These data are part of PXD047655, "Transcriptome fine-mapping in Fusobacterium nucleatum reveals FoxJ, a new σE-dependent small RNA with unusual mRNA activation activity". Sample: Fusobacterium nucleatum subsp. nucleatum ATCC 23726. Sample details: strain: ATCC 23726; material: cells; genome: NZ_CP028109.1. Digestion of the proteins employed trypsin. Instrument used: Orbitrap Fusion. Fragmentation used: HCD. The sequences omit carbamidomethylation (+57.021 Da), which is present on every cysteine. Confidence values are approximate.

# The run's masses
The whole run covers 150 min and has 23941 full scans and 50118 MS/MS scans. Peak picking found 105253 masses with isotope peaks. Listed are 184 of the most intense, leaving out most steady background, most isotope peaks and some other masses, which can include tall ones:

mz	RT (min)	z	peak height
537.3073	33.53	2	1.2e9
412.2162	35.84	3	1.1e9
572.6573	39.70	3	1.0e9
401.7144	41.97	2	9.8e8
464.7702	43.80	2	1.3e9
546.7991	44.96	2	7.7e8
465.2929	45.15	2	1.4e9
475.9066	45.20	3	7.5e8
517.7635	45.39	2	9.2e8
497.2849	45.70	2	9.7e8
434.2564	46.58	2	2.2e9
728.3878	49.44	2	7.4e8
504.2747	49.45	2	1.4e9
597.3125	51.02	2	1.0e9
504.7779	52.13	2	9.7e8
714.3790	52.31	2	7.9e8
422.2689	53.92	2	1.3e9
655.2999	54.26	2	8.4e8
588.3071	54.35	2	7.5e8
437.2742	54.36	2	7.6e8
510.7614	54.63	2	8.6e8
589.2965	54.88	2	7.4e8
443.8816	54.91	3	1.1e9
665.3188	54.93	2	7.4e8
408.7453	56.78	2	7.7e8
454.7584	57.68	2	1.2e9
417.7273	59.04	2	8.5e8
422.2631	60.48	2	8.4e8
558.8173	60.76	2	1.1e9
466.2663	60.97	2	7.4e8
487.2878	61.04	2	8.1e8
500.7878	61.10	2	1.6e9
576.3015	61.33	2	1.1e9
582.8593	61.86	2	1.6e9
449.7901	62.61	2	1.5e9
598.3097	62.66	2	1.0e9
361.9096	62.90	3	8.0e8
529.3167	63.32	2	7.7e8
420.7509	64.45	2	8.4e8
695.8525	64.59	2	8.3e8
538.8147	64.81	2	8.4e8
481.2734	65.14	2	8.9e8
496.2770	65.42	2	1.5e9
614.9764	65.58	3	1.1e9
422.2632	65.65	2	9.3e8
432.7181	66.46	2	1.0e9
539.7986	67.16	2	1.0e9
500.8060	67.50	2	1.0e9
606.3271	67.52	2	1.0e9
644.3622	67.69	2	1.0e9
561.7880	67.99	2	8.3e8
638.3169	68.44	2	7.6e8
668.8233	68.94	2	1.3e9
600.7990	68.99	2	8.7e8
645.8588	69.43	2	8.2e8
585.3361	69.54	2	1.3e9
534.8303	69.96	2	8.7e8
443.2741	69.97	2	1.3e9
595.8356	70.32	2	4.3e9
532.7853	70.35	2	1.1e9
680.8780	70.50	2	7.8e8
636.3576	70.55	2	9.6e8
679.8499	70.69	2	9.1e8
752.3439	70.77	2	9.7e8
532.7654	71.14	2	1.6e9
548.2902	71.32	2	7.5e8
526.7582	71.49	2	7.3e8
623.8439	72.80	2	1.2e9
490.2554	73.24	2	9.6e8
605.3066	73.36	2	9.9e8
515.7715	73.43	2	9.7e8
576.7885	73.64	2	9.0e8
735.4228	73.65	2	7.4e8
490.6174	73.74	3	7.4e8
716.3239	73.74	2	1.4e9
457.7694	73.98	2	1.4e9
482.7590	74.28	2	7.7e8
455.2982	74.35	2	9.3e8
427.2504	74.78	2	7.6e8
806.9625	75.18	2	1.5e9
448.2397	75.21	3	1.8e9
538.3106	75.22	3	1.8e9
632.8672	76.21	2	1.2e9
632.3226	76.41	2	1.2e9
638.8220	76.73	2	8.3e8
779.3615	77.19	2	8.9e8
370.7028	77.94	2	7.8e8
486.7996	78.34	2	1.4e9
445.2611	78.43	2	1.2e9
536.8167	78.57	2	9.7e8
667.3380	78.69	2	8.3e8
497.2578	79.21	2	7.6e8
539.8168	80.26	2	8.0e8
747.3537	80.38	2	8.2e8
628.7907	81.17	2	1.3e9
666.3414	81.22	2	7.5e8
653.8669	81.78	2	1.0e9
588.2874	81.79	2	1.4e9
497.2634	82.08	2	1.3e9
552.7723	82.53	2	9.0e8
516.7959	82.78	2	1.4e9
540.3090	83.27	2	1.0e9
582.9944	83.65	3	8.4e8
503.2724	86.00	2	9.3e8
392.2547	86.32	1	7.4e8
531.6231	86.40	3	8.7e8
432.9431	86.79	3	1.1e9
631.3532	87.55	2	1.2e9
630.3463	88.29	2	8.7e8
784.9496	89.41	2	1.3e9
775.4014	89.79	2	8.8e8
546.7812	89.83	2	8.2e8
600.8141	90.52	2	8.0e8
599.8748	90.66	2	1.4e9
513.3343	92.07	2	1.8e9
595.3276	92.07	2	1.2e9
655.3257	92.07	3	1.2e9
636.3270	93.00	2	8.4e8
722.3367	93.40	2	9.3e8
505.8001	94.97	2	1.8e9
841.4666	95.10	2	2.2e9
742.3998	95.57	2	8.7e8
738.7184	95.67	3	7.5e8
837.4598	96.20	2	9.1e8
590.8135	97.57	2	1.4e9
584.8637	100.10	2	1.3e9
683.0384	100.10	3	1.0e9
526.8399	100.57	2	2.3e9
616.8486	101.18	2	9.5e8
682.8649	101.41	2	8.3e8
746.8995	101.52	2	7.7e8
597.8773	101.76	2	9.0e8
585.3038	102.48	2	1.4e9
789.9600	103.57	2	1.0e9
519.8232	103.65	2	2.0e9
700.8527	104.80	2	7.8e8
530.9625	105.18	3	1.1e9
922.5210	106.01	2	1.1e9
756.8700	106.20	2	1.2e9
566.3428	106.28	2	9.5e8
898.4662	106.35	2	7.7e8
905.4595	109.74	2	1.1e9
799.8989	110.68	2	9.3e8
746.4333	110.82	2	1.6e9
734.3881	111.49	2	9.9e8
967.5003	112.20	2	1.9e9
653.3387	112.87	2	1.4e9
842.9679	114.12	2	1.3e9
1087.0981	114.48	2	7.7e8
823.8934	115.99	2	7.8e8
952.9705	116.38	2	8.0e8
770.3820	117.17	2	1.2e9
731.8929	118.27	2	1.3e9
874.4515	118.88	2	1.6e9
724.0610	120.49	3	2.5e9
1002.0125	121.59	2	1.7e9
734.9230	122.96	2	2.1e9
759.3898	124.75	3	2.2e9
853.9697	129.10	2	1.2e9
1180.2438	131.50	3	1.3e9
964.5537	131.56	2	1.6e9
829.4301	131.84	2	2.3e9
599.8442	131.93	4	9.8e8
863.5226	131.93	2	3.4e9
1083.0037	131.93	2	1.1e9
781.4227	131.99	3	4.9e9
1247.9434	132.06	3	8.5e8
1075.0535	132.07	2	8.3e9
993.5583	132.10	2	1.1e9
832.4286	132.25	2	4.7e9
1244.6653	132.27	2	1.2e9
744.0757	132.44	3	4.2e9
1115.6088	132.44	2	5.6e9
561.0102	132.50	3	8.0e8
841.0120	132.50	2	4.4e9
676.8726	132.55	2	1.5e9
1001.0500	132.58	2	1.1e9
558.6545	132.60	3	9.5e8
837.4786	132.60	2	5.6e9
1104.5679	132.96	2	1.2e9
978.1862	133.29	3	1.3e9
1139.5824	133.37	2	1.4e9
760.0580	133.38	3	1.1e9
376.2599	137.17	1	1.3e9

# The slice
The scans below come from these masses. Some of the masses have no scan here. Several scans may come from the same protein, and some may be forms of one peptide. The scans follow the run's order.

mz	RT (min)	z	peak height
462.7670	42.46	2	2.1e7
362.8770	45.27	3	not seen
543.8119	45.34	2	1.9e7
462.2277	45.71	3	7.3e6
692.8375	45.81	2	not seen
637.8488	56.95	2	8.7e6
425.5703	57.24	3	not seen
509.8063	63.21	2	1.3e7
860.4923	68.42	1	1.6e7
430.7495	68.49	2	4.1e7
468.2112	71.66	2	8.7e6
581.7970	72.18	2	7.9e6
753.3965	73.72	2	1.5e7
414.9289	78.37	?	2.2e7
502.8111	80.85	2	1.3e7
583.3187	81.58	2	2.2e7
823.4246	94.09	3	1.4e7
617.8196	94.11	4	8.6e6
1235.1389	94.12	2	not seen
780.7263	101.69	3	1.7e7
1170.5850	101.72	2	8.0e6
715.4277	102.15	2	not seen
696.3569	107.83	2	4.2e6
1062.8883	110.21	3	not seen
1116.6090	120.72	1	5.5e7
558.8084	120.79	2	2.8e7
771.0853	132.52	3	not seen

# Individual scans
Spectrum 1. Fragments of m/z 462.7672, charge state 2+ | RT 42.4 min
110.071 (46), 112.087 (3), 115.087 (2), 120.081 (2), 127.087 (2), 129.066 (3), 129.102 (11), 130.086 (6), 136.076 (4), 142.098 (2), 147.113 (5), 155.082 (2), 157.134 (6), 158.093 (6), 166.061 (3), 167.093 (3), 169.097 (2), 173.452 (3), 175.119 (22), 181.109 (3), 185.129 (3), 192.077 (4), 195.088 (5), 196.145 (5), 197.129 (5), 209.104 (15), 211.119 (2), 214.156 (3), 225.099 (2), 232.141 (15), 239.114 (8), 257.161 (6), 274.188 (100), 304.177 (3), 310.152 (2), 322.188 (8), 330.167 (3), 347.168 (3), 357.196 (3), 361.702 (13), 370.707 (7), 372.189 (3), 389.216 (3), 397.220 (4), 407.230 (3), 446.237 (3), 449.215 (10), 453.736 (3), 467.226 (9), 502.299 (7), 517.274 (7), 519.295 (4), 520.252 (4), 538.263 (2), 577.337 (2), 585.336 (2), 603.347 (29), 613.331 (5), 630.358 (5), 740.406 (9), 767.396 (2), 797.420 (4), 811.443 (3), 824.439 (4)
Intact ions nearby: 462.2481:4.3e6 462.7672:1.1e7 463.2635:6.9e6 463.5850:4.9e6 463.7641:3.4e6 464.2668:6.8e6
Peptide call: IAHTLDVR
P(correct): 99%
Source protein: Cupin domain protein (HMPREF0397_1785, D5RF00)
Assigned peaks: 274.188 -> y2 | 110.071 -> H immonium | 603.347 -> y5 | 175.119 -> y1 | 209.104 -> int. AH | 361.702 -> y6-H2O^2+ | 467.226 -> int. HTLD | 740.406 -> y6 | 239.114 -> int. HT | 322.188 -> b3 | 370.707 -> y6^2+ | 502.299 -> y4 | 157.134 -> a2 | 158.093 -> y1-NH3 | 257.161 -> y2-NH3 | 397.220 -> y7-H2O^2+ | 811.443 -> y7 | 181.109 -> int. AH-CO | 389.216 -> y3 | 112.087 -> R-NH3 immonium | 304.177 -> b3-H2O | 185.129 -> b2 | 330.167 -> int. TLD | 372.189 -> y3-NH3 | 211.119 -> int. HT-CO | 585.336 -> y5-H2O | 310.152 -> int. AHT

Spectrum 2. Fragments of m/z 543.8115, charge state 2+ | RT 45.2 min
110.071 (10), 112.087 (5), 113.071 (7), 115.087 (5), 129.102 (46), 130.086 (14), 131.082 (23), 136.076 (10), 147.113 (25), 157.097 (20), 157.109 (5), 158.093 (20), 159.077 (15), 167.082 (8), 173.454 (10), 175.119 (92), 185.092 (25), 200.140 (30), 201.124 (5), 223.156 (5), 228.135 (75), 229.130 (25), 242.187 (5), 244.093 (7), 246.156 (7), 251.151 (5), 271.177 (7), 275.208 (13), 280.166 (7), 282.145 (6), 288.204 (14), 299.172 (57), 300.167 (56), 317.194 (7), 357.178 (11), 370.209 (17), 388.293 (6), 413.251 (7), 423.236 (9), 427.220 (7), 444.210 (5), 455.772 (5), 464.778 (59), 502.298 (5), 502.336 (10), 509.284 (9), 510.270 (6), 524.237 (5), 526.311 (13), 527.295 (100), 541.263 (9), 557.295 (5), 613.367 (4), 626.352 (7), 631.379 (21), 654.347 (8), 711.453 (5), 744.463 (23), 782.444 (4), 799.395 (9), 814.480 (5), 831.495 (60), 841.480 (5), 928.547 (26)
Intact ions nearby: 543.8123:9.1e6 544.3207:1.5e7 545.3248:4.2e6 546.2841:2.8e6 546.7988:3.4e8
Peptide call: ASPSIENLKK
P(correct): 99%
Source protein: Cupin domain protein (HMPREF0397_1785, D5RF00)
Assigned peaks: 228.135 -> a3 | 831.495 -> y7 | 464.778 -> y8^2+ | 129.102 -> y1-H2O | 928.547 -> y8 | 147.113 -> y1 | 744.463 -> y6 | 131.082 -> a2 | 631.379 -> y5 | 159.077 -> b2 | 130.086 -> y1-NH3 | 275.208 -> y2 | 357.178 -> int. IEN | 502.336 -> y4 | 541.263 -> int. PSIEN | 654.347 -> int. PSIENL | 427.220 -> int. PSIE | 388.293 -> y3 | 455.772 -> y8-H2O^2+ | 444.210 -> int. SIEN | 613.367 -> y5-H2O

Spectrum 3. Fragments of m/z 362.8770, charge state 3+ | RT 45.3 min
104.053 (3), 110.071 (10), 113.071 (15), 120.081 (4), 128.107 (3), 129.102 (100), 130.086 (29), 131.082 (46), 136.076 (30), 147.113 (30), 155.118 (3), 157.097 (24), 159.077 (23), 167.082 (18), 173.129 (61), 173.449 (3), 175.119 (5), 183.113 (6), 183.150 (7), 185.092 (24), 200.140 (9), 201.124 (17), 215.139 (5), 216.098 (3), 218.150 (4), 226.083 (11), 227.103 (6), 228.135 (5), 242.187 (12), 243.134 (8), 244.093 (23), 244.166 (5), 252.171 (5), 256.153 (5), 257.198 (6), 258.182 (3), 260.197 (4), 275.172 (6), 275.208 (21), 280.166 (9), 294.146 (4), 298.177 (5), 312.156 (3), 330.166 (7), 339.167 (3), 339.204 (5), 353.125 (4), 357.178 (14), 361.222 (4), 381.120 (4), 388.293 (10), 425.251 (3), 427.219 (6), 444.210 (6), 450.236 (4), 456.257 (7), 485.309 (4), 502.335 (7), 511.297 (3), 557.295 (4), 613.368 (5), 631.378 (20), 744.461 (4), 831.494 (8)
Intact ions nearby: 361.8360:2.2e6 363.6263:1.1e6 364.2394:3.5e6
Same neutral mass as scan 2, in a different charge state and at about the same time. The peaks in common include that scan's b2, y1, y2, y3, y4, y5, y6 and y7.
Peptide call: ASPSIENLKK
P(correct): 99%
Source protein: Cupin domain protein (HMPREF0397_1785, D5RF00)
Assigned peaks: 129.102 -> y1-H2O | 131.082 -> a2 | 147.113 -> y1 | 130.086 -> y1-NH3 | 159.077 -> b2 | 275.208 -> y2 | 631.378 -> y5 | 357.178 -> int. IEN | 388.293 -> y3 | 280.166 -> int. PSI-H2O | 831.494 -> y7 | 502.335 -> y4 | 330.166 -> int. SIE | 257.198 -> y2-H2O | 427.219 -> int. PSIE | 444.210 -> int. SIEN | 613.368 -> y5-H2O | 298.177 -> int. PSI | 228.135 -> a3 | 485.309 -> y4-NH3 | 744.461 -> y6 | 312.156 -> int. SIE-H2O | 258.182 -> y2-NH3 | 339.167 -> int. IEN-H2O

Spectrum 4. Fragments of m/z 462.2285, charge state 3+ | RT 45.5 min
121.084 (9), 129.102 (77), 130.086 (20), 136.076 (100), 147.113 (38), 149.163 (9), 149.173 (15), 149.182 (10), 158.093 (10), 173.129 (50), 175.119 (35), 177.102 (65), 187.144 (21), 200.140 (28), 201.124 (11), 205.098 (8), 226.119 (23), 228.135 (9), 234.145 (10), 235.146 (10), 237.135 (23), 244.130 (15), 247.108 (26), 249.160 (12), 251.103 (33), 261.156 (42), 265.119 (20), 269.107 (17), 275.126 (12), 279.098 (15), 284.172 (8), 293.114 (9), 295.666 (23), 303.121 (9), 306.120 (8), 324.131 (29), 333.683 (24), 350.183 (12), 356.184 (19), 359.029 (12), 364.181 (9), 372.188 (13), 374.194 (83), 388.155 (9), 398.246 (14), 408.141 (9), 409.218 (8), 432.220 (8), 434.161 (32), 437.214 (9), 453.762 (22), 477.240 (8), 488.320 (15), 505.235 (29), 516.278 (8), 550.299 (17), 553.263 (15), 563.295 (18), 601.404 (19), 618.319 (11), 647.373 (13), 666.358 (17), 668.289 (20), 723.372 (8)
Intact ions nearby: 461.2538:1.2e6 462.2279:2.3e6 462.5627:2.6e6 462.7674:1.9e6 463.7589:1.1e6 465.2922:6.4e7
Peptide call: VHHMIVDYENK
P(correct): 99%
Source protein: ROK family protein (xylR, D5RDU4)
Assigned peaks: 136.076 -> Y immonium | 374.194 -> b3 | 129.102 -> y1-H2O | 261.156 -> y2 | 147.113 -> y1 | 505.235 -> b4 | 237.135 -> b2 | 130.086 -> y1-NH3 | 668.289 -> y5 | 356.184 -> b3-H2O | 244.130 -> y2-NH3 | 553.263 -> y4 | 372.188 -> y3-H2O | 618.319 -> b5 | 408.141 -> int. DYE | 477.240 -> a4

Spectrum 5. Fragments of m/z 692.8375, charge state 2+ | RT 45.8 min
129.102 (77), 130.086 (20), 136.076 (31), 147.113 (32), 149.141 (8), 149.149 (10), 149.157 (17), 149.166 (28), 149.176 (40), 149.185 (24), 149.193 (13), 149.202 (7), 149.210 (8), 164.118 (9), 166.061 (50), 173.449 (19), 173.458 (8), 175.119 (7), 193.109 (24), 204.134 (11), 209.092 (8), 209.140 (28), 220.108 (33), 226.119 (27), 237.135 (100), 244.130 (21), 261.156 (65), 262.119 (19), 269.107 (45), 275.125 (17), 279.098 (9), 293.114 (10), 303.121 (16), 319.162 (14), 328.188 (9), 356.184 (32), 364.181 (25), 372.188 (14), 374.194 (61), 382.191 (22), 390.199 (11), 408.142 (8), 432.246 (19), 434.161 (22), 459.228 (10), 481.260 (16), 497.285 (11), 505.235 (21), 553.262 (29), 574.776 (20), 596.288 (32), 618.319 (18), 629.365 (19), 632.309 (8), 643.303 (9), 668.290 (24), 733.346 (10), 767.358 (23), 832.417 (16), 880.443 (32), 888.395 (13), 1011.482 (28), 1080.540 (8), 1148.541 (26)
Same neutral mass as scan 4, in a different charge state and at about the same time. Recurring here: that scan's b2, b3, b4, b5, y1, y2, y4 and y5.
Peptide call: VHHMIVDYENK
P(correct): 99%
Source protein: ROK family protein (xylR, D5RDU4)
Assigned peaks: 237.135 -> b2 | 129.102 -> y1-H2O | 261.156 -> y2 | 374.194 -> b3 | 269.107 -> int. HM | 147.113 -> y1 | 880.443 -> y7 | 356.184 -> b3-H2O | 136.076 -> Y immonium | 553.262 -> y4 | 209.140 -> a2 | 1011.482 -> y8 | 1148.541 -> y9 | 668.290 -> y5 | 767.358 -> y6 | 382.191 -> int. HMI | 244.130 -> y2-NH3 | 505.235 -> b4 | 130.086 -> y1-NH3 | 574.776 -> y9^2+ | 618.319 -> b5 | 275.125 -> int. HH | 832.417 -> b7 | 481.260 -> int. HMIV | 372.188 -> y3-H2O | 390.199 -> y3 | 459.228 -> int. MIVD | 293.114 -> int. YE | 643.303 -> y10^2+ | 328.188 -> int. IVD | 279.098 -> int. DY | 408.142 -> int. DYE

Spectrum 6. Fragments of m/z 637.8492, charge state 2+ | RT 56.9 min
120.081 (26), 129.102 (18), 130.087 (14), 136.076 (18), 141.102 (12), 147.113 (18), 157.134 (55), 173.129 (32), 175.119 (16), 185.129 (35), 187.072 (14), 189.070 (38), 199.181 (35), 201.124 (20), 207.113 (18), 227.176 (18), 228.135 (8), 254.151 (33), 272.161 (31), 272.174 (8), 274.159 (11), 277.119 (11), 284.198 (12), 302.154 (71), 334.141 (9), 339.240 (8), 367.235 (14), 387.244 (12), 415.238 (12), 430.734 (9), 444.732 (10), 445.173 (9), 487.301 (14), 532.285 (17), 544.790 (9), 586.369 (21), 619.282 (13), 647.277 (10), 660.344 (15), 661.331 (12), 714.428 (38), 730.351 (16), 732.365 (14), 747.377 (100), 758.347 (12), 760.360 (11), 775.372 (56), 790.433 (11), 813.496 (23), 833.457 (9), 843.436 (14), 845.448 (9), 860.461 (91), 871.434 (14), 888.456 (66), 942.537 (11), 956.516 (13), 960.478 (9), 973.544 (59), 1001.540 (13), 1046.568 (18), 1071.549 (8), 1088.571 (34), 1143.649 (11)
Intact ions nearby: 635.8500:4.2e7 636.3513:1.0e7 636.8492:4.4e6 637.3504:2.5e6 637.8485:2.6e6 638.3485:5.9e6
Peptide call: MGILLSNNREK
P(correct): 99%
Source protein: Cupin domain protein (HMPREF0397_1785, D5RF00)
Assigned peaks: 747.377 -> y6 | 860.461 -> y7 | 302.154 -> b3 | 973.544 -> y8 | 189.070 -> b2 | 147.113 -> y1 | 129.102 -> y1-H2O | 730.351 -> y6-NH3 | 660.344 -> y5 | 843.436 -> b8 | 130.087 -> y1-NH3 | 956.516 -> y8-NH3 | 415.238 -> b4 | 284.198 -> int. GIL | 387.244 -> a4 | 1143.649 -> y10 | 274.159 -> a3 | 430.734 -> y7^2+
Probable co-eluting peptide: EGFEVQVSKPR, 2+, precursor 638.34. Ions: 175.119 -> y1 | 187.072 -> b2 | 272.174 -> y2 | 334.141 -> b3 | 487.301 -> y4 | 586.369 -> y5 | 714.428 -> y6 | 813.496 -> y7 | 942.537 -> y8

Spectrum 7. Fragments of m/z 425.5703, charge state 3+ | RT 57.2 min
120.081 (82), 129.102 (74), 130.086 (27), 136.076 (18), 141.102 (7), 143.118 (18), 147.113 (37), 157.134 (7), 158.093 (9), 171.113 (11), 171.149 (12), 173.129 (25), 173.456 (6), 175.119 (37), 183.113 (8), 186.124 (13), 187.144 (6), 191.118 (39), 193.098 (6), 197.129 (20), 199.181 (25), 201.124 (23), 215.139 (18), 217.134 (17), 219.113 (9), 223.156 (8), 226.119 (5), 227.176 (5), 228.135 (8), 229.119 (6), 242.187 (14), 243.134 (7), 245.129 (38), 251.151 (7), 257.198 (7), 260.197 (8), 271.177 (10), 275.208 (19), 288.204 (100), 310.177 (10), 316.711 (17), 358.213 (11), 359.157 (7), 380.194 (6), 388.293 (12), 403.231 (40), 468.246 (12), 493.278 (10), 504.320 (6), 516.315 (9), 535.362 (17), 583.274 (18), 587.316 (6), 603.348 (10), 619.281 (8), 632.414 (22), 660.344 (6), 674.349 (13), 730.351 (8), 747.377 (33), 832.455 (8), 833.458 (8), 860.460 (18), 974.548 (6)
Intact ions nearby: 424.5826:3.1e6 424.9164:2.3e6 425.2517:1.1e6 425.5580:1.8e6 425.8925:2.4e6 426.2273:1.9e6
Same neutral mass as scan 6, in a different charge state and at about the same time. Shared peaks include scan 6's y1, y5, y6 and y7.
Peptide call: MGILLSNNREK
P(correct): 90%
Source protein: Cupin domain protein (HMPREF0397_1785, D5RF00)
Assigned peaks: 129.102 -> y1-H2O | 147.113 -> y1 | 747.377 -> y6 | 130.086 -> y1-NH3 | 860.460 -> y7 | 730.351 -> y6-NH3 | 660.344 -> y5

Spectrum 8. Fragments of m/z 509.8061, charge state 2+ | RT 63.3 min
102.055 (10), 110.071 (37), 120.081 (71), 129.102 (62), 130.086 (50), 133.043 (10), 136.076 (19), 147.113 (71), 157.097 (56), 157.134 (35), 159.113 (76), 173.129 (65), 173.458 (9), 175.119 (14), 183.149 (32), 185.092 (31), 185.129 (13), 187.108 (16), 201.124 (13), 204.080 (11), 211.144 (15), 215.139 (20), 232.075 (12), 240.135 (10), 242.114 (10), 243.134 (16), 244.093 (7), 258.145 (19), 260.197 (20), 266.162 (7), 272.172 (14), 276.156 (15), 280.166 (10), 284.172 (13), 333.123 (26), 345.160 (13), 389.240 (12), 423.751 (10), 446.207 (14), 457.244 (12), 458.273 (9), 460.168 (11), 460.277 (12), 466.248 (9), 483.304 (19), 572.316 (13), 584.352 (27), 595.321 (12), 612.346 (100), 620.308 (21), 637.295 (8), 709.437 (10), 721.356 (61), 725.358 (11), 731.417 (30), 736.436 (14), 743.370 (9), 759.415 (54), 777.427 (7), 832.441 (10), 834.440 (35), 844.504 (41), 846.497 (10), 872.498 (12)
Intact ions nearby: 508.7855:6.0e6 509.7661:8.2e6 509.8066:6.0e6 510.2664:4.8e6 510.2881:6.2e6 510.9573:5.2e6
Peptide call: RVLNEFLK
P(correct): 95%
Source protein: ROK family protein (xylR, D5RDU4)
Assigned peaks: 612.346 -> b5 | 120.081 -> F immonium | 147.113 -> y1 | 129.102 -> y1-H2O | 759.415 -> b6 | 130.086 -> y1-NH3 | 844.504 -> a7 | 731.417 -> a6 | 584.352 -> a5 | 260.197 -> y2 | 483.304 -> b4 | 872.498 -> b7 | 595.321 -> b5-NH3 | 102.055 -> E immonium
Probable co-eluting peptide: SPLTCALEK, 2+, precursor 509.77. Ions: 185.092 -> b2 | 276.156 -> y2 | 389.240 -> y3 | 460.277 -> y4 | 620.308 -> y5 | 721.356 -> y6 | 834.440 -> y7

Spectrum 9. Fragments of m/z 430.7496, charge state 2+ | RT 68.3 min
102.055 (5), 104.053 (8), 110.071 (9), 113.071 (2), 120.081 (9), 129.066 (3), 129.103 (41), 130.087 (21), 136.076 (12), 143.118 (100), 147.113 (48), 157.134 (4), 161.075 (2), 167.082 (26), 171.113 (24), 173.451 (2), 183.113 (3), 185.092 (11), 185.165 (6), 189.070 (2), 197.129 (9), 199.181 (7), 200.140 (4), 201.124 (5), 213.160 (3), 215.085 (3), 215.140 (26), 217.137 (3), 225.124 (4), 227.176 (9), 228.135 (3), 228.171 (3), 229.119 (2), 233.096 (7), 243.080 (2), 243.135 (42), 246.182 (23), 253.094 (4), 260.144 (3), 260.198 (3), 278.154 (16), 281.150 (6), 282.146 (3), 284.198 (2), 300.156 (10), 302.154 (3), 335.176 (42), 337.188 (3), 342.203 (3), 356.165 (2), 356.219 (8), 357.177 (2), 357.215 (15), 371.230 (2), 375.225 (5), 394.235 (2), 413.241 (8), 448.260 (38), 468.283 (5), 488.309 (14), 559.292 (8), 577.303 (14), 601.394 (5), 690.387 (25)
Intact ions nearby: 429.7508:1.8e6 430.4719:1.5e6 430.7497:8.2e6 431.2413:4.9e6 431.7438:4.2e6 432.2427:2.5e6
Peptide call: AVLEIGMK
P(correct): 90%
Assigned peaks: 143.118 -> a2 | 147.113 -> y1 | 335.176 -> y3 | 243.135 -> int. LE | 129.103 -> y1-H2O | 448.260 -> y4 | 215.140 -> int. LE-CO | 690.387 -> y6 | 171.113 -> b2 | 130.087 -> y1-NH3 | 278.154 -> y2 | 577.303 -> y5 | 300.156 -> int. EIG | 104.053 -> M immonium | 356.219 -> int. LEI | 559.292 -> y5-H2O | 413.241 -> b4 | 185.165 -> int. VL-CO | 102.055 -> E immonium | 225.124 -> int. LE-H2O | 213.160 -> int. VL | 260.144 -> y2-H2O | 282.146 -> int. EIG-H2O | 342.203 -> int. VLE | 302.154 -> int. IGM | 337.188 -> y6-NH3^2+ | 161.075 -> int. GM-CO | 284.198 -> b3 | 189.070 -> int. GM

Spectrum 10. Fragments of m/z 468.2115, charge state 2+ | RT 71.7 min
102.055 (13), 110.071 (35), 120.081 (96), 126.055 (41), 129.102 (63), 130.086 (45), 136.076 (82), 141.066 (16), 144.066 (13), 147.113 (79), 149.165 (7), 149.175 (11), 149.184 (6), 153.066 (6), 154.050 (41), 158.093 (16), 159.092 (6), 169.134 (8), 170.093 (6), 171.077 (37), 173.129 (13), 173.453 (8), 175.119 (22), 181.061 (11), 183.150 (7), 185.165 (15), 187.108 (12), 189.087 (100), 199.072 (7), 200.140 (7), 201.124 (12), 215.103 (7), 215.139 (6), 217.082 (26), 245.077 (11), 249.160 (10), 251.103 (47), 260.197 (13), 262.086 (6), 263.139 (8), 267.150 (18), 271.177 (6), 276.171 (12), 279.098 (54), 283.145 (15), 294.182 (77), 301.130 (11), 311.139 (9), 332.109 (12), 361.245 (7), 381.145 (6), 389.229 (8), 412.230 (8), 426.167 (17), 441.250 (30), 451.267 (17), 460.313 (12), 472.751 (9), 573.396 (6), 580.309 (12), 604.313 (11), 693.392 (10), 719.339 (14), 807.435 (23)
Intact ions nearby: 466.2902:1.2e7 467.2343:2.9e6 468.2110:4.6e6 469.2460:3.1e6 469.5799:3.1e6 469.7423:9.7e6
Peptide call: SEDYFFK
P(correct): 98%
Source protein: ROK family protein (xylR, D5RDU4)
Assigned peaks: 189.087 -> a2 | 120.081 -> F immonium | 136.076 -> Y immonium | 147.113 -> y1 | 294.182 -> y2 | 129.102 -> y1-H2O | 279.098 -> int. DY | 251.103 -> int. DY-CO | 130.086 -> y1-NH3 | 441.250 -> y3 | 217.082 -> b2 | 426.167 -> int. DYF | 283.145 -> int. YF-CO | 719.339 -> y5 | 102.055 -> E immonium | 276.171 -> y2-H2O | 332.109 -> b3 | 604.313 -> y4 | 245.077 -> int. ED | 311.139 -> int. YF | 199.072 -> b2-H2O

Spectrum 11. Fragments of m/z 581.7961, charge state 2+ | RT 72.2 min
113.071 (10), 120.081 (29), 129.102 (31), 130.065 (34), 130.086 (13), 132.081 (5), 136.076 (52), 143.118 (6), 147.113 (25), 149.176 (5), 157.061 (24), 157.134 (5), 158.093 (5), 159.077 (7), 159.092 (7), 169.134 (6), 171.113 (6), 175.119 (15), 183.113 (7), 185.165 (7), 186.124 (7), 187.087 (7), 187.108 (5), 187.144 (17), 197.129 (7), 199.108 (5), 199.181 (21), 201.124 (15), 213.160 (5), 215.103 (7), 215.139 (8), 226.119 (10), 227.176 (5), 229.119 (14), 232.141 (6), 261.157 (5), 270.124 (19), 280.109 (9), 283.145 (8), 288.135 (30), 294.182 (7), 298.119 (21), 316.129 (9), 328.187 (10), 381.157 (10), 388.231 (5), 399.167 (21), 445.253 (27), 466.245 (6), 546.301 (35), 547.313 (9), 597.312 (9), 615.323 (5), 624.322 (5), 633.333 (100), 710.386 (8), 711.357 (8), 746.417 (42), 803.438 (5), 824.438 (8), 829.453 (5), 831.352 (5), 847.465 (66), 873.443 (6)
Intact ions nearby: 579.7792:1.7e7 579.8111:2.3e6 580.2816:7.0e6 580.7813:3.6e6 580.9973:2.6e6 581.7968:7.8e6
Peptide call: EWTLSTGGVGR
P(correct): 99%
Source protein: ROK family protein (xylR, D5RDU4)
Assigned peaks: 633.333 -> y7 | 847.465 -> y9 | 746.417 -> y8 | 546.301 -> y6 | 288.135 -> a2 | 445.253 -> y5 | 399.167 -> b3-H2O | 298.119 -> b2-H2O | 187.144 -> int. TL-CO | 201.124 -> int. LS | 175.119 -> y1 | 316.129 -> b2 | 215.139 -> int. TL | 159.092 -> W immonium | 183.113 -> int. LS-H2O | 159.077 -> int. TG | 197.129 -> int. TL-H2O | 232.141 -> y2 | 158.093 -> y1-NH3 | 388.231 -> y4 | 615.323 -> y7-H2O | 829.453 -> y9-H2O

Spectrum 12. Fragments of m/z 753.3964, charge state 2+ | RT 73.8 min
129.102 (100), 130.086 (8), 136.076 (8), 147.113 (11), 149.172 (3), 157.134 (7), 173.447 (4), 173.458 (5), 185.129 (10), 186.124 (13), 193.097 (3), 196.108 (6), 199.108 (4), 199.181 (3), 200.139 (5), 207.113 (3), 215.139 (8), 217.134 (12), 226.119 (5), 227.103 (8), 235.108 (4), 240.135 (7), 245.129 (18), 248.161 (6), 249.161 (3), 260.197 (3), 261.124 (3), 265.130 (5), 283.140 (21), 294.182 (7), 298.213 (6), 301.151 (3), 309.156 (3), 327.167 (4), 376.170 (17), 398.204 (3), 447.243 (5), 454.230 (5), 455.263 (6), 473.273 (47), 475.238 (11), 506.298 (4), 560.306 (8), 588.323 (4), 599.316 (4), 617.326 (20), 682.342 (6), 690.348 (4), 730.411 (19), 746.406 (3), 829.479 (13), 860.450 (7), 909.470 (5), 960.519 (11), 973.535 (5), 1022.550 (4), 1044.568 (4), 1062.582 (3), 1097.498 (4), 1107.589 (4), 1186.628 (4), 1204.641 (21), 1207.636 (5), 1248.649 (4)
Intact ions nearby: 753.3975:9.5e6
Peptide call: KEPEINITATDFK
P(correct): 90%
Source protein: Uncharacterized protein (HMPREF0397_0940, D5RCK5)
Assigned peaks: 129.102 -> y1-H2O | 147.113 -> y1 | 130.086 -> y1-NH3 | 240.135 -> b2-H2O | 294.182 -> y2 | 682.342 -> y6 | 909.470 -> y8 | 1022.550 -> y9 | 1248.649 -> y11
Probable co-eluting peptide: DGKPFMVLGSPGATK, 2+, precursor 752.89. Ions: 248.161 -> y2 | 301.151 -> b3 | 398.204 -> b4 | 473.273 -> y5 | 560.306 -> y6 | 617.326 -> y7 | 730.411 -> y8 | 829.479 -> y9 | 960.519 -> y10 | 1107.589 -> y11 | 1204.641 -> y12

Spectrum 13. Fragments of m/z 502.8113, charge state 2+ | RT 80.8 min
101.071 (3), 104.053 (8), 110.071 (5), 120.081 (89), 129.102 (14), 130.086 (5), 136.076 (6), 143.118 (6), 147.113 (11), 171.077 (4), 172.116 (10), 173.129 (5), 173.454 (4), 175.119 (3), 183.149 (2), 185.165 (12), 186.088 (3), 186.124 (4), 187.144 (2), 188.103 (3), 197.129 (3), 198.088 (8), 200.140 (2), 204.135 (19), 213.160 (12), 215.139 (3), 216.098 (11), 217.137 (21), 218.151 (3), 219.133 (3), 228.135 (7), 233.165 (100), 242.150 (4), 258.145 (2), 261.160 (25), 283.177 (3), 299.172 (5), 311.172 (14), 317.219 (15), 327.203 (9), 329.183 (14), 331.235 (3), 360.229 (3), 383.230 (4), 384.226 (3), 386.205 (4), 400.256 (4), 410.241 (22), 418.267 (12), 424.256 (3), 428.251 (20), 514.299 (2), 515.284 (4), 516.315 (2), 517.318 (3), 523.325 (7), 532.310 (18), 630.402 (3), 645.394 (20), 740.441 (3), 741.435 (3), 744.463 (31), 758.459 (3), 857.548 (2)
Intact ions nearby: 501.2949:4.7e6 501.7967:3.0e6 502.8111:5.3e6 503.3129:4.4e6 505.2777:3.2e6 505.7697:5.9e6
Peptide call: FIVINTIGK
P(correct): 99%
Source protein: ROK family protein (xylR, D5RDU4)
Assigned peaks: 233.165 -> a2 | 120.081 -> F immonium | 744.463 -> y7 | 261.160 -> b2 | 645.394 -> y6 | 428.251 -> int. VINT | 204.135 -> y2 | 532.310 -> y5 | 317.219 -> y3 | 329.183 -> int. INT | 311.172 -> int. INT-H2O | 129.102 -> y1-H2O | 185.165 -> int. IV-CO | 213.160 -> int. IV | 418.267 -> y4 | 216.098 -> int. NT | 147.113 -> y1 | 327.203 -> int. VIN | 198.088 -> int. NT-H2O | 228.135 -> int. IN | 130.086 -> y1-NH3 | 400.256 -> y4-H2O | 186.124 -> y2-H2O | 515.284 -> y5-NH3 | 386.205 -> int. NTIG | 188.103 -> int. NT-CO | 197.129 -> int. TI-H2O | 360.229 -> b3 | 215.139 -> int. TI | 187.144 -> int. TI-CO | 514.299 -> y5-H2O | 200.140 -> int. IN-CO | 258.145 -> y5-NH3^2+ | 857.548 -> y8

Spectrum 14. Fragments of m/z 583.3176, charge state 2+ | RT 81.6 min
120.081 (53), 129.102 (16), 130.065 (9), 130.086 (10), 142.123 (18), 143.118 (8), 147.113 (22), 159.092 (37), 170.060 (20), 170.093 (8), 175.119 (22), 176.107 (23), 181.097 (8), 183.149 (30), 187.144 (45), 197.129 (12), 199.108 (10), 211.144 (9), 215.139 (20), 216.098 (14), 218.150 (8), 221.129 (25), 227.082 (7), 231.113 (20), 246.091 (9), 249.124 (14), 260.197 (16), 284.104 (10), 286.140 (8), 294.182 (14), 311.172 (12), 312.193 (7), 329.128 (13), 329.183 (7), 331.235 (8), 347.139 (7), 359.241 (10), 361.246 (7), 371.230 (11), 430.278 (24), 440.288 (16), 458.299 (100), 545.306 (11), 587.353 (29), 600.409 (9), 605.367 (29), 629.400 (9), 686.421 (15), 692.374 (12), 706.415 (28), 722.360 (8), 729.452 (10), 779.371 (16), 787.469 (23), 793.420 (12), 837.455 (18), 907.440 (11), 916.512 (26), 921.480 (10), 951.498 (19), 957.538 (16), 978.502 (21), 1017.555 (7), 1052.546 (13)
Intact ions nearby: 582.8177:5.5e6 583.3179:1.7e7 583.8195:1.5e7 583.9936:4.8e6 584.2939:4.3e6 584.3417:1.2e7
Peptide call: ITNMTFPTIK
P(correct): 99%
Source protein: ROK family protein (xylR, D5RDU4)
Assigned peaks: 458.299 -> y4 | 120.081 -> F immonium | 187.144 -> a2 | 605.367 -> y5 | 587.353 -> y5-H2O | 706.415 -> y6 | 221.129 -> int. TF-CO | 147.113 -> y1 | 215.139 -> b2 | 231.113 -> int. TF-H2O | 951.498 -> y8 | 837.455 -> y7 | 129.102 -> y1-H2O | 260.197 -> y2 | 440.288 -> y4-H2O | 249.124 -> int. TF | 216.098 -> int. TN | 294.182 -> y5-H2O^2+ | 329.128 -> int. TNM-H2O | 1052.546 -> y9 | 311.172 -> b3-H2O | 197.129 -> b2-H2O | 130.086 -> y1-NH3 | 199.108 -> int. PT | 246.091 -> int. NM | 181.097 -> int. PT-H2O | 312.193 -> int. PTI | 329.183 -> b3 | 347.139 -> int. TNM | 361.246 -> y3

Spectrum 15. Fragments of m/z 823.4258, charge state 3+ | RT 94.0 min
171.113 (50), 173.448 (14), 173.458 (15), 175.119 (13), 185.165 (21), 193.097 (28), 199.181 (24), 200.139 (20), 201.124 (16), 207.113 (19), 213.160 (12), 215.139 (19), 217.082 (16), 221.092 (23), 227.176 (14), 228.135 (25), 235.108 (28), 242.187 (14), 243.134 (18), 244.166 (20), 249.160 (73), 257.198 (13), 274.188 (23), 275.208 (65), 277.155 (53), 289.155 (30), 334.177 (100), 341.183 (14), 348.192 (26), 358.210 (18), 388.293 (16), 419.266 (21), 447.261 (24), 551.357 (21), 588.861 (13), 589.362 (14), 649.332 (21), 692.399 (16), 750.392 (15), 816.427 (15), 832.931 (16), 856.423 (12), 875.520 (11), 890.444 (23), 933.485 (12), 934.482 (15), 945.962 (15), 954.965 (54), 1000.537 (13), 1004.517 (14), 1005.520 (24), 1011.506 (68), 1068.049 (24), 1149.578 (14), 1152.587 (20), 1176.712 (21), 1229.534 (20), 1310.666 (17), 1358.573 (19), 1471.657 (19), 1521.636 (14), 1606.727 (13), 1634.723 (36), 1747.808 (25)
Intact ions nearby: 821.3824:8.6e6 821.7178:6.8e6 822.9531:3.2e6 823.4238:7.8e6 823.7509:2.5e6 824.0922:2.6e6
Peptide call: VAYLIEDEEDDIRNIEYIKK
P(correct): 99%
Source protein: Cupin domain protein (HMPREF0397_1785, D5RF00)
Assigned peaks: 334.177 -> b3 | 1011.506 -> y16^2+ | 275.208 -> y2 | 954.965 -> y15^2+ | 171.113 -> b2 | 348.192 -> int. AYL | 1068.049 -> y17^2+ | 447.261 -> b4 | 890.444 -> y14^2+ | 1176.712 -> y9 | 419.266 -> a4 | 551.357 -> y4 | 832.931 -> y13^2+ | 388.293 -> y3 | 945.962 -> y15-H2O^2+ | 1149.578 -> y18^2+ | 589.362 -> y9^2+ iso1 | 588.861 -> y9^2+ | 257.198 -> y2-H2O
Probable co-eluting peptide: GYISAFANAVYQNPK, 2+, precursor 821.92. Ions: 221.092 -> b2 | 244.166 -> y2 | 358.210 -> y3 | 649.332 -> y5 | 933.485 -> y8 | 1004.517 -> y9

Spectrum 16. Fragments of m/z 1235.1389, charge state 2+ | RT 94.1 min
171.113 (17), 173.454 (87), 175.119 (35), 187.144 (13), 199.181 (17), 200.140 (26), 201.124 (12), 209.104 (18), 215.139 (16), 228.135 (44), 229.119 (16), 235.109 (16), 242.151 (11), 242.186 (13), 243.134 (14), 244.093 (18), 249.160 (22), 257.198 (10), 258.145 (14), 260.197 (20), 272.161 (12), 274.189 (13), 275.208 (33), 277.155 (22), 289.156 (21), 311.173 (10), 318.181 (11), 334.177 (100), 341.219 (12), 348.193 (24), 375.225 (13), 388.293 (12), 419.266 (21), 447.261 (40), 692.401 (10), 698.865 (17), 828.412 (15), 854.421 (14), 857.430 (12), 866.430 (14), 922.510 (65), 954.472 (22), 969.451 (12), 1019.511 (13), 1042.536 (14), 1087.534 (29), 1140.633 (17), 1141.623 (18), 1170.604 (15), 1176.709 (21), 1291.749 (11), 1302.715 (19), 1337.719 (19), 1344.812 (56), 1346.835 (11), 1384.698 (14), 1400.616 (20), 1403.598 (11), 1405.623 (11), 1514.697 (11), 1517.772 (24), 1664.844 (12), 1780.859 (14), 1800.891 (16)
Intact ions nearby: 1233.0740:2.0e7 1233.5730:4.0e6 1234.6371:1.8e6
Peptide call: VAYLIEDEEDDIRNIEYIKK as its M+1 isotope
P(correct): 90%
Source protein: Cupin domain protein (HMPREF0397_1785, D5RF00)
Assigned peaks: 334.177 -> b3 | 447.261 -> b4 | 275.208 -> y2 | 348.193 -> int. AYL | 419.266 -> a4 | 1176.709 -> y9 | 171.113 -> b2 | 1664.844 -> y13 | 388.293 -> y3 | 1291.749 -> y10 | 257.198 -> y2-H2O

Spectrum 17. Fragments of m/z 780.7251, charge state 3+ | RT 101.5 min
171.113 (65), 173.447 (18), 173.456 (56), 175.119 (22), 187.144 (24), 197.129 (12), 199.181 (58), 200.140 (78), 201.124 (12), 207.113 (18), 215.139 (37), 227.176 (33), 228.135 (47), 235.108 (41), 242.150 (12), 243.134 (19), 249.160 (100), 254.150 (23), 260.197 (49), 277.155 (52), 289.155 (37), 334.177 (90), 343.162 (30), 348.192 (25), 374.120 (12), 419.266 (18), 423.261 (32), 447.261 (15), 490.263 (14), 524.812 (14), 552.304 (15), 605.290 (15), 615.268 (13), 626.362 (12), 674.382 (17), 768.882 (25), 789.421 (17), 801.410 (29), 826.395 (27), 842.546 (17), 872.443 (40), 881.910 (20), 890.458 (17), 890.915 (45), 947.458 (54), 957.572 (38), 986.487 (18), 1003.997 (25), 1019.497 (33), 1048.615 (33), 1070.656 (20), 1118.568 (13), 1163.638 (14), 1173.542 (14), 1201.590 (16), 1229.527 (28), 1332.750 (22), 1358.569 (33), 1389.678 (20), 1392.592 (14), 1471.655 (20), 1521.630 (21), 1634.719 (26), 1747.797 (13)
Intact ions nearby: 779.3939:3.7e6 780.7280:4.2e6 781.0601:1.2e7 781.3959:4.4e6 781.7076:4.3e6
Against scan 15, this peptide measures about 128.10 Da lighter. The peaks in common include that scan's b2, b3 and b4. Shifted by that mass, divided by the ion's charge: that scan's y3 to 260.197 (y2 here), y4 to 423.261 (y3 here), y9 to 1048.615 (y8 here), y9^2+ to 524.812 (y8^2+ here), y13^2+ to 768.882 (y12^2+ here).
Peptide call: VAYLIEDEEDDIRNIEYIK
P(correct): 99%
Source protein: Cupin domain protein (HMPREF0397_1785, D5RF00)
Assigned peaks: 334.177 -> b3 | 171.113 -> b2 | 947.458 -> y15^2+ | 260.197 -> y2 | 890.915 -> y14^2+ | 1048.615 -> y8 | 423.261 -> y3 | 826.395 -> y13^2+ | 348.192 -> int. AYL | 768.882 -> y12^2+ | 1003.997 -> y16^2+ | 881.910 -> y14-H2O^2+ | 419.266 -> a4 | 552.304 -> y4 | 447.261 -> b4 | 1163.638 -> y9 | 524.812 -> y8^2+ | 374.120 -> int. EDE

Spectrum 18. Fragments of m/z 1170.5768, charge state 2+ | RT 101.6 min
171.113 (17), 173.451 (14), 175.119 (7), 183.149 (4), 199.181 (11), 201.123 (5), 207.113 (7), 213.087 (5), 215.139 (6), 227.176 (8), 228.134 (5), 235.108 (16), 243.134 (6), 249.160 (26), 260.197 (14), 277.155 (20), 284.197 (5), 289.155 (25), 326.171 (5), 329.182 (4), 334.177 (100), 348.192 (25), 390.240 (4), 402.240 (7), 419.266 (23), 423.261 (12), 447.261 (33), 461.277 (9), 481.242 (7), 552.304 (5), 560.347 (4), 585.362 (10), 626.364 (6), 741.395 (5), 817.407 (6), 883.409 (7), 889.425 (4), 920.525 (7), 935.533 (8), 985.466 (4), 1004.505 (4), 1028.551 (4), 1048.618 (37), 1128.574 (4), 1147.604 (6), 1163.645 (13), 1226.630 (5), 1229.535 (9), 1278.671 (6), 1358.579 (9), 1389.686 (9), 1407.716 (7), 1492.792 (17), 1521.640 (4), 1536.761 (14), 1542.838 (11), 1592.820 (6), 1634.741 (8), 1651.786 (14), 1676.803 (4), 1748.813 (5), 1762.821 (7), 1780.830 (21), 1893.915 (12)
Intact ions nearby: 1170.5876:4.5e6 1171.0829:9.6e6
Same neutral mass as scan 17, in a different charge state and at about the same time. The peaks in common include scan 17's b2, b3, b4, y2, y3, y4, y8 and y9.
Peptide call: VAYLIEDEEDDIRNIEYIK
P(correct): 90%
Source protein: Cupin domain protein (HMPREF0397_1785, D5RF00)
Assigned peaks: 334.177 -> b3 | 1048.618 -> y8 | 447.261 -> b4 | 249.160 -> int. YL-CO | 348.192 -> int. AYL | 419.266 -> a4 | 1780.830 -> y14 | 277.155 -> int. YL | 171.113 -> b2 | 235.108 -> int. AY | 1651.786 -> y13 | 260.197 -> y2 | 1536.761 -> y12 | 1163.645 -> y9 | 423.261 -> y3 | 1893.915 -> y15 | 199.181 -> int. LI-CO | 461.277 -> int. AYLI | 227.176 -> int. LI | 935.533 -> y7 | 1762.821 -> y14-H2O | 1407.716 -> y11 | 207.113 -> int. AY-CO | 243.134 -> int. IE | 1278.671 -> y10 | 215.139 -> int. IE-CO | 228.134 -> int. NI | 552.304 -> y4 | 560.347 -> b5 | 390.240 -> int. YLI

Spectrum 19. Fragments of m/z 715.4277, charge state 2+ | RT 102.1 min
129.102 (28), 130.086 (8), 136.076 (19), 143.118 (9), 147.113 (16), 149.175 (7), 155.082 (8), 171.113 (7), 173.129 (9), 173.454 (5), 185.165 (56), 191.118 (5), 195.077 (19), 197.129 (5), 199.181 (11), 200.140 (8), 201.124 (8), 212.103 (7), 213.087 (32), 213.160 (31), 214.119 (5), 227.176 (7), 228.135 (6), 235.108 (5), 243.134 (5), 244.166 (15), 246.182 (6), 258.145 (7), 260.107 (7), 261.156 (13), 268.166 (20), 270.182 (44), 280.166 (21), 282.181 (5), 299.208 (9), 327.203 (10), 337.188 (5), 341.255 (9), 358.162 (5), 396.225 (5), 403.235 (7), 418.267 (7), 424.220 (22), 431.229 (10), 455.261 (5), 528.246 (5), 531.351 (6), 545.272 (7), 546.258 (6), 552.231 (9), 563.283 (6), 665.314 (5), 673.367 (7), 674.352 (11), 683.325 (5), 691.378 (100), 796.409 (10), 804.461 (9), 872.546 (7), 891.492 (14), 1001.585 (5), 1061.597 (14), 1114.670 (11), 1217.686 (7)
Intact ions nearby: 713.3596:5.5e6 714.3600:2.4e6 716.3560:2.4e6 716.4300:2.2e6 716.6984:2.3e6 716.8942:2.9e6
Peptide call: VIGVGISIPGIYNK
P(correct): 99%
Source protein: ROK family protein (xylR, D5RDU4)
Assigned peaks: 691.378 -> y6 | 185.165 -> a2 | 270.182 -> b3 | 213.160 -> b2 | 129.102 -> y1-H2O | 424.220 -> y3 | 268.166 -> int. IPG | 136.076 -> Y immonium | 147.113 -> y1 | 891.492 -> y8 | 1061.597 -> y10 | 261.156 -> y2 | 674.352 -> y6-NH3 | 327.203 -> int. IGVG | 431.229 -> int. PGIY | 173.129 -> int. IS-CO | 804.461 -> y7 | 143.118 -> int. IG-CO | 201.124 -> int. IS | 130.086 -> y1-NH3 | 155.082 -> int. PG | 545.272 -> int. PGIYN | 1217.686 -> y12 | 171.113 -> int. IG | 258.145 -> int. GIS | 214.119 -> int. GVG

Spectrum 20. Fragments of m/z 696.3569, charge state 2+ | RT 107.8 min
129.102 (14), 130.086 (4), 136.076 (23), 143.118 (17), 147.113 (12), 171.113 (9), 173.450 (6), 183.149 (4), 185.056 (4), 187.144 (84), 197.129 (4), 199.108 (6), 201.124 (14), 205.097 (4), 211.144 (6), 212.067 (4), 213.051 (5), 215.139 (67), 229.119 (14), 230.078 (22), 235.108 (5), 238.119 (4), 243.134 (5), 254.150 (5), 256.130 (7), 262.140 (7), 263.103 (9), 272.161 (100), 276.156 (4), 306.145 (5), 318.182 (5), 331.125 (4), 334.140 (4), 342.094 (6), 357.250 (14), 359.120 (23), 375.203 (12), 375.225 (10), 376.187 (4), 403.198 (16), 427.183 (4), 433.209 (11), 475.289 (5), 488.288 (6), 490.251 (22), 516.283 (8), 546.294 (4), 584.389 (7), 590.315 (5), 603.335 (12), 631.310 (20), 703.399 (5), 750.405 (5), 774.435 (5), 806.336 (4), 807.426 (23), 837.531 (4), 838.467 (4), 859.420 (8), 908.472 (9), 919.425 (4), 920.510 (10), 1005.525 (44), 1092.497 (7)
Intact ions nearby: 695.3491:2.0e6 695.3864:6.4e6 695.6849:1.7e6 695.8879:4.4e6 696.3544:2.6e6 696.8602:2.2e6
Peptide call: DNEIIGFLDVEK
P(correct): 99%
Source protein: Uncharacterized protein (HMPREF0397_0940, D5RCK5)
Assigned peaks: 807.426 -> y7 | 359.120 -> b3 | 490.251 -> y4 | 230.078 -> b2 | 129.102 -> y1-H2O | 147.113 -> y1 | 603.335 -> y5 | 433.209 -> int. GFLD | 375.225 -> y3 | 920.510 -> y8 | 342.094 -> b3-NH3 | 750.405 -> y6 | 318.182 -> int. IGF | 213.051 -> b2-NH3 | 376.187 -> int. FLD | 130.086 -> y1-NH3 | 331.125 -> a3 | 276.156 -> y2 | 212.067 -> b2-H2O
Probable co-eluting peptide: YGITREEQDAFALDSQLK, 3+, precursor 695.35. Ions: 475.289 -> y4 | 590.315 -> y5 | 703.399 -> y6 | 774.435 -> y7 | 1092.497 -> b9

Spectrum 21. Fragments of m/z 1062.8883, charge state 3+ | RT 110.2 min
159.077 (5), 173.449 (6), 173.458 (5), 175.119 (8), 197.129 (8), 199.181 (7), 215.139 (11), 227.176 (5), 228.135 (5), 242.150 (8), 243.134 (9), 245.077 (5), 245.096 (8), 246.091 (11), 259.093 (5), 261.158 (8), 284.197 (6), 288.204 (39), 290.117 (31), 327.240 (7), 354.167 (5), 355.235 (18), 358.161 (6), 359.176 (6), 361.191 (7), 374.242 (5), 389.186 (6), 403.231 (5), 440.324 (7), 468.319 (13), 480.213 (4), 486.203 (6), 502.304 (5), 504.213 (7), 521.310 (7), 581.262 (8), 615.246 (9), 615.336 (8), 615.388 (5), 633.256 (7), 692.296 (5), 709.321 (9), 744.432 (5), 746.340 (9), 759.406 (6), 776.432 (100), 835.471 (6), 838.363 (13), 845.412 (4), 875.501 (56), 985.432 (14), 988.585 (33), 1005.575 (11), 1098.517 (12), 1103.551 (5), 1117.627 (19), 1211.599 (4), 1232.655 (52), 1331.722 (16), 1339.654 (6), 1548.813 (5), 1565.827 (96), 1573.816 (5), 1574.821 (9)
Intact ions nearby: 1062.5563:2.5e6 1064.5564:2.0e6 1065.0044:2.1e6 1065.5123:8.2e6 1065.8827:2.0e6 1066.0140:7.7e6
Peptide call: no confident match

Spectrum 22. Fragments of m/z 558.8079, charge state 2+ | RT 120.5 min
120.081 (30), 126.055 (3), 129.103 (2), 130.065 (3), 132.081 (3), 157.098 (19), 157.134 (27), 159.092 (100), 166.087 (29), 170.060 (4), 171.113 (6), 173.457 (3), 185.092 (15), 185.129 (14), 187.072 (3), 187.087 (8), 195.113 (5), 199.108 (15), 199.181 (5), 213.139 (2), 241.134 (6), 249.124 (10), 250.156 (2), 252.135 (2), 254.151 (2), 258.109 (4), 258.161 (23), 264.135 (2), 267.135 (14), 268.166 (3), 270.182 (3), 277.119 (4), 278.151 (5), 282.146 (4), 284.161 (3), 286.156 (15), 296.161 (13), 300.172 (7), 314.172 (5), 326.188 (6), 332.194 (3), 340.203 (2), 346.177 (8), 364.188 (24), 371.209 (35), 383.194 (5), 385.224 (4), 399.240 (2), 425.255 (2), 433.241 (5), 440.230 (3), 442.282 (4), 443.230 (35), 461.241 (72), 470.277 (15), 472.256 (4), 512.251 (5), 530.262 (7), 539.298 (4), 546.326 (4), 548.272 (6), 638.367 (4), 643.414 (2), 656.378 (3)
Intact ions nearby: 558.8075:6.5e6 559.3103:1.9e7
Peptide call: ALWVVSPPTF
P(correct): 99%
Source protein: Cupin domain protein (HMPREF0397_1785, D5RF00)
Assigned peaks: 159.092 -> W immonium | 461.241 -> y4 | 371.209 -> b3 | 443.230 -> y4-H2O | 120.081 -> F immonium | 166.087 -> y1 | 157.134 -> a2 | 364.188 -> y3 | 258.161 -> int. WV-CO | 157.098 -> int. SP-CO | 199.108 -> int. PT | 185.092 -> int. SP | 470.277 -> b4 | 286.156 -> int. WV | 185.129 -> b2 | 267.135 -> y2 | 296.161 -> int. PPT | 249.124 -> y2-H2O | 346.177 -> y3-H2O | 300.172 -> int. LW | 530.262 -> y5-H2O | 548.272 -> y5 | 171.113 -> int. PT-CO | 195.113 -> int. PP | 278.151 -> int. PPT-H2O | 383.194 -> int. SPPT | 442.282 -> a4 | 385.224 -> int. WVV | 472.256 -> int. WVVS | 282.146 -> int. SPP | 638.367 -> b6-H2O | 656.378 -> b6 | 284.161 -> int. VSP | 399.240 -> int. LWV | 264.135 -> int. SPP-H2O

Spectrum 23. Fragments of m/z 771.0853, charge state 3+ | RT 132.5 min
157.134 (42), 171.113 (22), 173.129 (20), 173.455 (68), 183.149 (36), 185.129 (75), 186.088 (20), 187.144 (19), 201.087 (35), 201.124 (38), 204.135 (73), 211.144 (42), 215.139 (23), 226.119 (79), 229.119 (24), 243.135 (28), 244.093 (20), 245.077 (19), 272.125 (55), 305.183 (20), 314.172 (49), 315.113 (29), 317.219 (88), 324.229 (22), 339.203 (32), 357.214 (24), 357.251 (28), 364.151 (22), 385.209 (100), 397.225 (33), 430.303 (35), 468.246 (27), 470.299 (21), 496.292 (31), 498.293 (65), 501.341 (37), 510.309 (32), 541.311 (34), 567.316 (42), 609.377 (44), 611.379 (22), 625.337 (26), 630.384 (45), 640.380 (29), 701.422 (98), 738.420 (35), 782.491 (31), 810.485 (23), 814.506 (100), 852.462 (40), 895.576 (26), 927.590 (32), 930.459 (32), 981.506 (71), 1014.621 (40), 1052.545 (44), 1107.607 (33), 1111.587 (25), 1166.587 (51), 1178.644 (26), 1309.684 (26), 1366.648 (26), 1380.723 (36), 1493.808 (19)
Peptide call: LPIWVENEANMSILAEAIIGK
P(correct): 98%
Source protein: ROK family protein (xylR, D5RDU4)
Assigned peaks: 814.506 -> y8 | 385.209 -> int. LAEA | 701.422 -> y7 | 317.219 -> y3 | 204.135 -> y2 | 981.506 -> b8 | 272.125 -> int. AEA | 1166.587 -> b10 | 314.172 -> int. LAE | 630.384 -> y6 | 1052.545 -> b9 | 609.377 -> b5 | 211.144 -> b2 | 852.462 -> b7 | 1014.621 -> y10 | 501.341 -> y5 | 183.149 -> a2 | 738.420 -> b6 | 430.303 -> y4 | 397.225 -> int. PIW | 927.590 -> y9 | 510.309 -> b4 | 496.292 -> int. PIWV | 1366.648 -> b12-H2O | 625.337 -> int. PIWVE | 324.229 -> b3

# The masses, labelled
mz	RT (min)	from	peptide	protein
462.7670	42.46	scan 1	IAHTLDVR	Cupin domain protein (D5RF00)
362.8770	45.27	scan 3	ASPSIENLKK	Cupin domain protein (D5RF00)
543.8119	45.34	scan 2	ASPSIENLKK	Cupin domain protein (D5RF00)
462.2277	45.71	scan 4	VHHMIVDYENK	xylR
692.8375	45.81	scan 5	VHHMIVDYENK	xylR
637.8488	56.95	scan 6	MGILLSNNREK	Cupin domain protein (D5RF00)
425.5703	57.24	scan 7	MGILLSNNREK	Cupin domain protein (D5RF00)
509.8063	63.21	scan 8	RVLNEFLK	xylR
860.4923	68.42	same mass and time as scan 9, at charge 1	AVLEIGMK	-
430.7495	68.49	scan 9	AVLEIGMK	-
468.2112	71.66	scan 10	SEDYFFK	xylR
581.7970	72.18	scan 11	EWTLSTGGVGR	xylR
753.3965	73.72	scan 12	KEPEINITATDFK	Uncharacterized protein (D5RCK5)
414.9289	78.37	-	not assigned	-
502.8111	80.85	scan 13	FIVINTIGK	xylR
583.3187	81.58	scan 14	ITNMTFPTIK	xylR
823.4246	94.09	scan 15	VAYLIEDEEDDIRNIEYIKK	Cupin domain protein (D5RF00)
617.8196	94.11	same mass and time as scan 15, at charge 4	VAYLIEDEEDDIRNIEYIKK	Cupin domain protein (D5RF00)
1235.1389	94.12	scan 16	VAYLIEDEEDDIRNIEYIKK as its M+1 isotope	Cupin domain protein (D5RF00)
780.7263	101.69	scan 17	VAYLIEDEEDDIRNIEYIK	Cupin domain protein (D5RF00)
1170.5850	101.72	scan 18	VAYLIEDEEDDIRNIEYIK	Cupin domain protein (D5RF00)
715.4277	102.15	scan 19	VIGVGISIPGIYNK	xylR
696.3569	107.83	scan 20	DNEIIGFLDVEK	Uncharacterized protein (D5RCK5)
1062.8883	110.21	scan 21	not assigned	-
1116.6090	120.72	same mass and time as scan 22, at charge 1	ALWVVSPPTF	Cupin domain protein (D5RF00)
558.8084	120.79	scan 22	ALWVVSPPTF	Cupin domain protein (D5RF00)
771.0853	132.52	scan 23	LPIWVENEANMSILAEAIIGK	xylR

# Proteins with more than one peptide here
- Scans 1, 2, 3, 6, 7, 15, 16, 17, 18 and 22: 6 peptides of Cupin domain protein (HMPREF0397_1785, D5RF00). These scans cover residues 40-77, 92-102 and 175-184 of its 184 residues.
- Scans 4, 5, 8, 10, 11, 13, 14, 19 and 23: 8 peptides of ROK family protein (xylR, D5RDU4). These scans cover residues 77-94, 100-110, 136-144, 181-194, 221-241, 269-275 and 279-289 of its 416 residues.
- Scans 12 and 20: 2 peptides of Uncharacterized protein (HMPREF0397_0940, D5RCK5). These scans cover residues 50-62 and 85-96 of its 116 residues.